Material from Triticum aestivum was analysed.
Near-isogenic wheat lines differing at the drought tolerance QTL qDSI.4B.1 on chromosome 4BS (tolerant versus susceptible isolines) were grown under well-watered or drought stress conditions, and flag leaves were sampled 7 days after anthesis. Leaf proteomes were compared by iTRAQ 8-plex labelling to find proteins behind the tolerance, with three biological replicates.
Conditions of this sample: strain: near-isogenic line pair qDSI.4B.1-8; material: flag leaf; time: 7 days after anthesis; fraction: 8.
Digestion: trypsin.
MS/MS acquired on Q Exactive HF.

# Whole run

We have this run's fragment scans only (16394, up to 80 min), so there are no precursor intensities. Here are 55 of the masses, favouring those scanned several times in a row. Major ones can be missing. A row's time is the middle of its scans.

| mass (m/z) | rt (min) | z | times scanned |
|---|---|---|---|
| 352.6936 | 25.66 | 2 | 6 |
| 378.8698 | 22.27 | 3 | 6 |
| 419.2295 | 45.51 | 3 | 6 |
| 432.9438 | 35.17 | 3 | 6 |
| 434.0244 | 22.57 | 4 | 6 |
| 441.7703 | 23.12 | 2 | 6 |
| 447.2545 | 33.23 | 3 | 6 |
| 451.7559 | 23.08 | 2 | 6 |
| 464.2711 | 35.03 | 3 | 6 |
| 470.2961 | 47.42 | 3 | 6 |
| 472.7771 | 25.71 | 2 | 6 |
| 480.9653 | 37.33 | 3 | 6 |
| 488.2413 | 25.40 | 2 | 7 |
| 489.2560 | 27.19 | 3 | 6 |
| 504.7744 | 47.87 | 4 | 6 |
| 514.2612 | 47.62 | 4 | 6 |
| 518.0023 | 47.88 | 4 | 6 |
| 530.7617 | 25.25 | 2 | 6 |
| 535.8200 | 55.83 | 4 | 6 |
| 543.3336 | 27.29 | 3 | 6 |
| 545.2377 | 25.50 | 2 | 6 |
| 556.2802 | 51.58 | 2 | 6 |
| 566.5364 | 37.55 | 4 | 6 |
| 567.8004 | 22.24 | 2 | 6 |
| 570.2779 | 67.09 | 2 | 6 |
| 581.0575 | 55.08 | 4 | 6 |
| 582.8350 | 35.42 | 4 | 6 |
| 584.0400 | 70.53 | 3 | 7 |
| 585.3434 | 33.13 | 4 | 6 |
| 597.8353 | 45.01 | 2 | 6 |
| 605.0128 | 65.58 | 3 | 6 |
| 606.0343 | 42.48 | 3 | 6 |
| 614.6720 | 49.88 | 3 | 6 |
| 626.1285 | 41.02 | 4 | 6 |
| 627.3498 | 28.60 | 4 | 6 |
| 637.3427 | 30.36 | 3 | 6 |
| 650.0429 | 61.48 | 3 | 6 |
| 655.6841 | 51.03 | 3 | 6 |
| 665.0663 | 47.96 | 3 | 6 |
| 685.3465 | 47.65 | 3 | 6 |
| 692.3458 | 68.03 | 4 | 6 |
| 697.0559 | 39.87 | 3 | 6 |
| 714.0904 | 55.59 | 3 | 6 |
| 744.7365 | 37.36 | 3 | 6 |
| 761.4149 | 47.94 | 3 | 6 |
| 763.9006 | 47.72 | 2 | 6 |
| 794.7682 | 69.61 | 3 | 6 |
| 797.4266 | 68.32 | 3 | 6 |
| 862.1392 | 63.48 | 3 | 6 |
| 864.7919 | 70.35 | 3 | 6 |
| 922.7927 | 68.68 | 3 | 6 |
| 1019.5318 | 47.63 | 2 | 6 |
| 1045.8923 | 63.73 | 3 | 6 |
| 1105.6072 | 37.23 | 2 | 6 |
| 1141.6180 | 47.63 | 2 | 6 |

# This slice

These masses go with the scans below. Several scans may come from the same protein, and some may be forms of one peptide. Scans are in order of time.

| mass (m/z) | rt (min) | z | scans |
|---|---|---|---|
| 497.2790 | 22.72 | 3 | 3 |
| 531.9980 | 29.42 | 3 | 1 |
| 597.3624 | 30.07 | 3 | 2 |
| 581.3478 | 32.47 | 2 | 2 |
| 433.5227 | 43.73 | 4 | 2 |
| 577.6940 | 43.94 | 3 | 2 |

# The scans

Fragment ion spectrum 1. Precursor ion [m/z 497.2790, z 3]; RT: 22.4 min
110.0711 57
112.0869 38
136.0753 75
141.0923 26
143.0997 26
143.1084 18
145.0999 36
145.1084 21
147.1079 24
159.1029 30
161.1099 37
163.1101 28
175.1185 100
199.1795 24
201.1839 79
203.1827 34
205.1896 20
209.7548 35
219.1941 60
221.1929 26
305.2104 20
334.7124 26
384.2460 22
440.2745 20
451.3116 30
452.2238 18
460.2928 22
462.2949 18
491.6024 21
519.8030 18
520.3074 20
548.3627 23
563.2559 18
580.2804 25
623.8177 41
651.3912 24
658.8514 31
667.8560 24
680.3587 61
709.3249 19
Peptide matches:
  ILRERIEQYNR | 0.99
Ions assigned: 112.0869 (imm. R-NH3), 136.0753 (imm. Y), 175.1185 (y(1)), 199.1795 (a(2)), 334.7124 (b(5)++), 452.2238 (y(3)), 491.6024 (prec-NH3+++), 519.8030 (b(8)++), 520.3074 (b(8)++ 13C), 563.2559 (y(4)-NH3), 580.2804 (y(4)), 623.8177 (y(9)-NH3++), 651.3912 (b(5)-NH3), 680.3587 (y(10)-NH3++), 709.3249 (y(5))

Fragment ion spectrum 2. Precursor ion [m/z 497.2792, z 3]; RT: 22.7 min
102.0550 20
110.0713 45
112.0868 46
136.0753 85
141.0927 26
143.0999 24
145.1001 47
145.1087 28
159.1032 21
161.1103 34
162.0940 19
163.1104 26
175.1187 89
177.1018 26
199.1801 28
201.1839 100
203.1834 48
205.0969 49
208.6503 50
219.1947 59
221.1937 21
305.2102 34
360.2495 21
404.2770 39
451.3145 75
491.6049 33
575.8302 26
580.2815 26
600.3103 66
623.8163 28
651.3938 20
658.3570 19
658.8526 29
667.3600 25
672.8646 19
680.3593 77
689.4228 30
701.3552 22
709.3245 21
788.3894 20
The same precursor as scan 1 and at about the same time. Recurring here: that scan's y(1), y(4) and y(5).
Peptide matches:
  ILRERIEQYNR | 0.60
Ions assigned: 102.0550 (imm. E), 112.0868 (imm. R-NH3), 136.0753 (imm. Y), 175.1187 (y(1)), 199.1801 (a(2)), 491.6049 (prec-NH3+++), 580.2815 (y(4)), 623.8163 (y(9)-NH3++), 651.3938 (b(5)-NH3), 658.3570 (b(10)++), 658.8526 (b(10)++ 13C), 680.3593 (y(10)-NH3++), 709.3245 (y(5))

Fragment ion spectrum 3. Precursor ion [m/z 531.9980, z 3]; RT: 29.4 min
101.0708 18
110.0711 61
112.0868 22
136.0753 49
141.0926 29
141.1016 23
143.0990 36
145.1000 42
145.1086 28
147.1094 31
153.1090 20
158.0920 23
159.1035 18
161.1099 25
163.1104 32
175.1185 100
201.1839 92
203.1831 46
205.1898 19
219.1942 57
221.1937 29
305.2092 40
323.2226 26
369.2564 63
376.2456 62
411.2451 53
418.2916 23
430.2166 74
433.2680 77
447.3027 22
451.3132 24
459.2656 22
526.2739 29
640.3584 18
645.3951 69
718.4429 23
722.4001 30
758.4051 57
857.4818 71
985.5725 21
Peptide matches:
  (itraq8)-K(itraq8)VGIENIGR | 0.98
Ions assigned: 112.0868 (imm. R-NH3), 158.0920 (y(1)-NH3), 175.1185 (y(1)), 305.2092 (cleaved tag), 369.2564 (b(1)++), 447.3027 (b(3)++), 459.2656 (y(4)), 758.4051 (y(7)), 857.4818 (y(8))

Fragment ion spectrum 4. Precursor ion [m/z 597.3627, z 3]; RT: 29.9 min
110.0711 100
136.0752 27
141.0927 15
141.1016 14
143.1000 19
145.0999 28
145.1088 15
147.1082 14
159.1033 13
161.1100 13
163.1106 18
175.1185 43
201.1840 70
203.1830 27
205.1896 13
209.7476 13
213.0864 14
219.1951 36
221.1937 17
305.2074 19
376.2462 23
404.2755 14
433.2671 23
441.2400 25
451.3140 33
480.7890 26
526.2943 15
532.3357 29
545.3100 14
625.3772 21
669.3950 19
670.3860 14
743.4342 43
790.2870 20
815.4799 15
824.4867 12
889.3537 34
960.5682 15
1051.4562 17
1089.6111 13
Peptide matches:
  (itraq8)-ATLRVDEIHK(itraq8) | 0.90
Ions assigned: 110.0711 (imm. H), 305.2074 (cleaved tag), 376.2462 (b(1)), 451.3140 (y(1)), 480.7890 (b(6)++), 545.3100 (b(7)++), 670.3860 (b(9)++), 960.5682 (b(6)), 1089.6111 (b(7))

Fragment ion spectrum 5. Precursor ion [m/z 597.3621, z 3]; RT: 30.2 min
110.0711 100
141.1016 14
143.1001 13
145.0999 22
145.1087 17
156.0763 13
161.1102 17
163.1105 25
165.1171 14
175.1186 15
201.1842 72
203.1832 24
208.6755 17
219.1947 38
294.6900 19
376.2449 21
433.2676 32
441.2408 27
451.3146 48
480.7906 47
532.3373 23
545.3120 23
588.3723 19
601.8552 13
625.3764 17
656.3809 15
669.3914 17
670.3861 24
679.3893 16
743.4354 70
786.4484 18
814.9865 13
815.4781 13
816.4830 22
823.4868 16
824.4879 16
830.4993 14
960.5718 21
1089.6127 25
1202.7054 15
Same precursor as scan 4 and at about the same time. The peaks in common include scan 4's b(1), b(6), b(6)++, b(7), b(7)++, b(9)++ and y(1).
Peptide matches:
  (itraq8)-ATLRVDEIHK(itraq8) | 0.99
Ions assigned: 110.0711 (imm. H), 294.6900 (y(2)++), 376.2449 (b(1)), 451.3146 (y(1)), 480.7906 (b(6)++), 545.3120 (b(7)++), 588.3723 (y(2)), 601.8552 (b(8)++), 670.3861 (b(9)++), 830.4993 (y(4)), 960.5718 (b(6)), 1089.6127 (b(7)), 1202.7054 (b(8))

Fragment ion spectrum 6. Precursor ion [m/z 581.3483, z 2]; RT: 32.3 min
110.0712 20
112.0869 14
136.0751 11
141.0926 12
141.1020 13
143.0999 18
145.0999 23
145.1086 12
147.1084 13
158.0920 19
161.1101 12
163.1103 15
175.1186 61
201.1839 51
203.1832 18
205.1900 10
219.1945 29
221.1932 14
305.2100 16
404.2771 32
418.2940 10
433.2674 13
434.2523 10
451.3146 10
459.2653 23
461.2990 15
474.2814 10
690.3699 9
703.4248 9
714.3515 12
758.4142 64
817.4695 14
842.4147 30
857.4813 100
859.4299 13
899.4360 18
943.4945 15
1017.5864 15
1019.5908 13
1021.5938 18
Compared with scan 3, this peptide measures about 432.29 Da lighter. The peaks in common include that scan's y(1), y(4) and y(7).
Peptide matches:
  (itraq8)-VGIENIGR | 0.99
Ions assigned: 112.0869 (imm. R-NH3), 158.0920 (y(1)-NH3), 175.1186 (y(1)), 305.2100 (cleaved tag), 404.2771 (b(1)), 459.2653 (y(4)), 461.2990 (b(2)), 703.4248 (b(4)), 758.4142 (y(7)), 817.4695 (b(5))

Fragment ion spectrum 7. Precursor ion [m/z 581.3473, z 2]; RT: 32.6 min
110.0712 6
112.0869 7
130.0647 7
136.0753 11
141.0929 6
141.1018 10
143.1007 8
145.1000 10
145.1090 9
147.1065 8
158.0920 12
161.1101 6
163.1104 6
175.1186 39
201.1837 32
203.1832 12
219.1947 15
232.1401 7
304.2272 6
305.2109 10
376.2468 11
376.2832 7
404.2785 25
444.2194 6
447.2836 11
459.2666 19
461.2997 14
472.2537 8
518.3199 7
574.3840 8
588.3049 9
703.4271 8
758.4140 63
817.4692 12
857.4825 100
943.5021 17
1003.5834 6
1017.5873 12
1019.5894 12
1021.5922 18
The same precursor as scan 6 and at about the same time. The peaks in common include scan 6's b(1), b(2), b(4), b(5), y(1), y(4) and y(7).
Peptide matches:
  (itraq8)-VGIENIGR | 0.99
Ions assigned: 112.0869 (imm. R-NH3), 158.0920 (y(1)-NH3), 175.1186 (y(1)), 232.1401 (y(2)), 305.2109 (cleaved tag), 376.2832 (a(1)), 404.2785 (b(1)), 459.2666 (y(4)), 461.2997 (b(2)), 574.3840 (b(3)), 588.3049 (y(5)), 703.4271 (b(4)), 758.4140 (y(7)), 817.4692 (b(5))

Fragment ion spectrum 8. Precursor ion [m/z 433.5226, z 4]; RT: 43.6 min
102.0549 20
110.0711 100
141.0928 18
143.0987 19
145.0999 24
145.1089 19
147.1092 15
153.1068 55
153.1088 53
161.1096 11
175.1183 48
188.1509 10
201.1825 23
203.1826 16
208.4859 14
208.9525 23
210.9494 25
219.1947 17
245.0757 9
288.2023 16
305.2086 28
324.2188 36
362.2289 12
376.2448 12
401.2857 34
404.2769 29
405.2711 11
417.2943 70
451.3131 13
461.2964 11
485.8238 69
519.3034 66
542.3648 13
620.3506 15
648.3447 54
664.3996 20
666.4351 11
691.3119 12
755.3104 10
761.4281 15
Peptide matches:
  (itraq8)-VDEIHK(itraq8)ILR | 0.99
Ions assigned: 102.0549 (imm. E), 110.0711 (imm. H), 175.1183 (y(1)), 245.0757 (int. DE), 288.2023 (y(2)), 305.2086 (cleaved tag), 324.2188 (y(5)+++), 401.2857 (y(3)), 404.2769 (b(1)), 417.2943 (y(4)++), 485.8238 (y(5)++), 519.3034 (b(2)), 542.3648 (y(6)++), 620.3506 (a(3)), 648.3447 (b(3)), 664.3996 (y(8)++), 761.4281 (b(4))

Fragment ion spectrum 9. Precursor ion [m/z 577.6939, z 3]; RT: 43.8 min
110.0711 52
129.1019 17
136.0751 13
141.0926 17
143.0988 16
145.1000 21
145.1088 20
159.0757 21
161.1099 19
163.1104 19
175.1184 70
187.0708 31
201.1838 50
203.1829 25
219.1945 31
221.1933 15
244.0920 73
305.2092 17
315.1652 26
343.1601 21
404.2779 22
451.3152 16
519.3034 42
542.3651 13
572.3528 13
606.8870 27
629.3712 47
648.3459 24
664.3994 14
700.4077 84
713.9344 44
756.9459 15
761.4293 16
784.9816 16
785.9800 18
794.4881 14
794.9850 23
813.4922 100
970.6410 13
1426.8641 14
The same neutral mass as scan 8, in a different charge state and at about the same time. Shared peaks include scan 8's b(1), b(2), b(3), b(4), y(1), y(6)++ and y(8)++.
Peptide matches:
  (itraq8)-VDEIHK(itraq8)ILR | 0.99
Ions assigned: 110.0711 (imm. H), 175.1184 (y(1)), 305.2092 (cleaved tag), 404.2779 (b(1)), 519.3034 (b(2)), 542.3651 (y(6)++), 606.8870 (y(7)++), 648.3459 (b(3)), 664.3994 (y(8)++), 761.4293 (b(4)), 970.6410 (y(5))

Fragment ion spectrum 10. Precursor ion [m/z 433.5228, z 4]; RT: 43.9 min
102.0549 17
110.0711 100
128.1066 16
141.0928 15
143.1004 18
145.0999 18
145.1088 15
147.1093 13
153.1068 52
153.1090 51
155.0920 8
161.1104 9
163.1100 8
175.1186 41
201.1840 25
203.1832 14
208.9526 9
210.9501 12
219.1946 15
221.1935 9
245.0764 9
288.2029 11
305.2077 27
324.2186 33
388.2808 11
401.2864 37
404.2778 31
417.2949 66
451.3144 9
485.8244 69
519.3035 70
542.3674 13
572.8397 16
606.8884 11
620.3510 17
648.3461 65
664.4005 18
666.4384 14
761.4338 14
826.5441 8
The same precursor as scan 8 and at about the same time. Shared peaks include that scan's y(1), y(2), y(3), y(4)++, y(5)++, y(5)+++, y(6)++ and y(8)++.
Peptide matches:
  (itraq8)-VDEIHK(itraq8)ILR | 0.99
Ions assigned: 102.0549 (imm. E), 110.0711 (imm. H), 175.1186 (y(1)), 245.0764 (int. DE), 288.2029 (y(2)), 324.2186 (y(5)+++), 401.2864 (y(3)), 404.2778 (b(1)), 417.2949 (y(4)++), 485.8244 (y(5)++), 519.3035 (b(2)), 542.3674 (y(6)++), 606.8884 (y(7)++), 620.3510 (a(3)), 648.3461 (b(3)), 664.4005 (y(8)++), 761.4338 (b(4))

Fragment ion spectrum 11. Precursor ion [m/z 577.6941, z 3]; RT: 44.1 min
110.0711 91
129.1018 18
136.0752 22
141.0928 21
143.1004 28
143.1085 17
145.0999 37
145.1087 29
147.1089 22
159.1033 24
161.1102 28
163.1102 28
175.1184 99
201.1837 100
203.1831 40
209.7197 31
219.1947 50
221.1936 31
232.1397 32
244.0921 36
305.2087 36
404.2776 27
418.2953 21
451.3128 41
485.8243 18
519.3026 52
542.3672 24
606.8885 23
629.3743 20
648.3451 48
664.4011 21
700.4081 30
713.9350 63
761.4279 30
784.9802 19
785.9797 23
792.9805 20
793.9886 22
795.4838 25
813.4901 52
The same precursor as scan 9 and at about the same time. Shared peaks include that scan's b(1), b(2), b(3), b(4), y(1), y(6)++, y(7)++ and y(8)++.
Peptide matches:
  (itraq8)-VDEIHK(itraq8)ILR | 0.99
Ions assigned: 110.0711 (imm. H), 175.1184 (y(1)), 305.2087 (cleaved tag), 404.2776 (b(1)), 485.8243 (y(5)++), 519.3026 (b(2)), 542.3672 (y(6)++), 606.8885 (y(7)++), 648.3451 (b(3)), 664.4011 (y(8)++), 713.9350 (b(7)-NH3++), 761.4279 (b(4))

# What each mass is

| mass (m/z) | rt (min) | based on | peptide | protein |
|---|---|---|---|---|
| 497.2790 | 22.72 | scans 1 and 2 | ILRERIEQYNR | atpA |
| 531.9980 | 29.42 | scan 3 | (itraq8)-K(itraq8)VGIENIGR | atpA |
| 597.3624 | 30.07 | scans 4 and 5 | (itraq8)-ATLRVDEIHK(itraq8) | atpA |
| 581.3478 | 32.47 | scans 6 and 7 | (itraq8)-VGIENIGR | atpA |
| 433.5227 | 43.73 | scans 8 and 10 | (itraq8)-VDEIHK(itraq8)ILR | atpA |
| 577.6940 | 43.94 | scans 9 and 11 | (itraq8)-VDEIHK(itraq8)ILR | atpA |

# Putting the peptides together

- Scans 1, 3, 4, 5, 6, 7, 8, 9, 10 and 11: 5 peptides of ATP synthase subunit alpha, chloroplastic (atpA, P12112). These scans cover residues 2-31 of its 504 residues. Scan 2 may belong here too.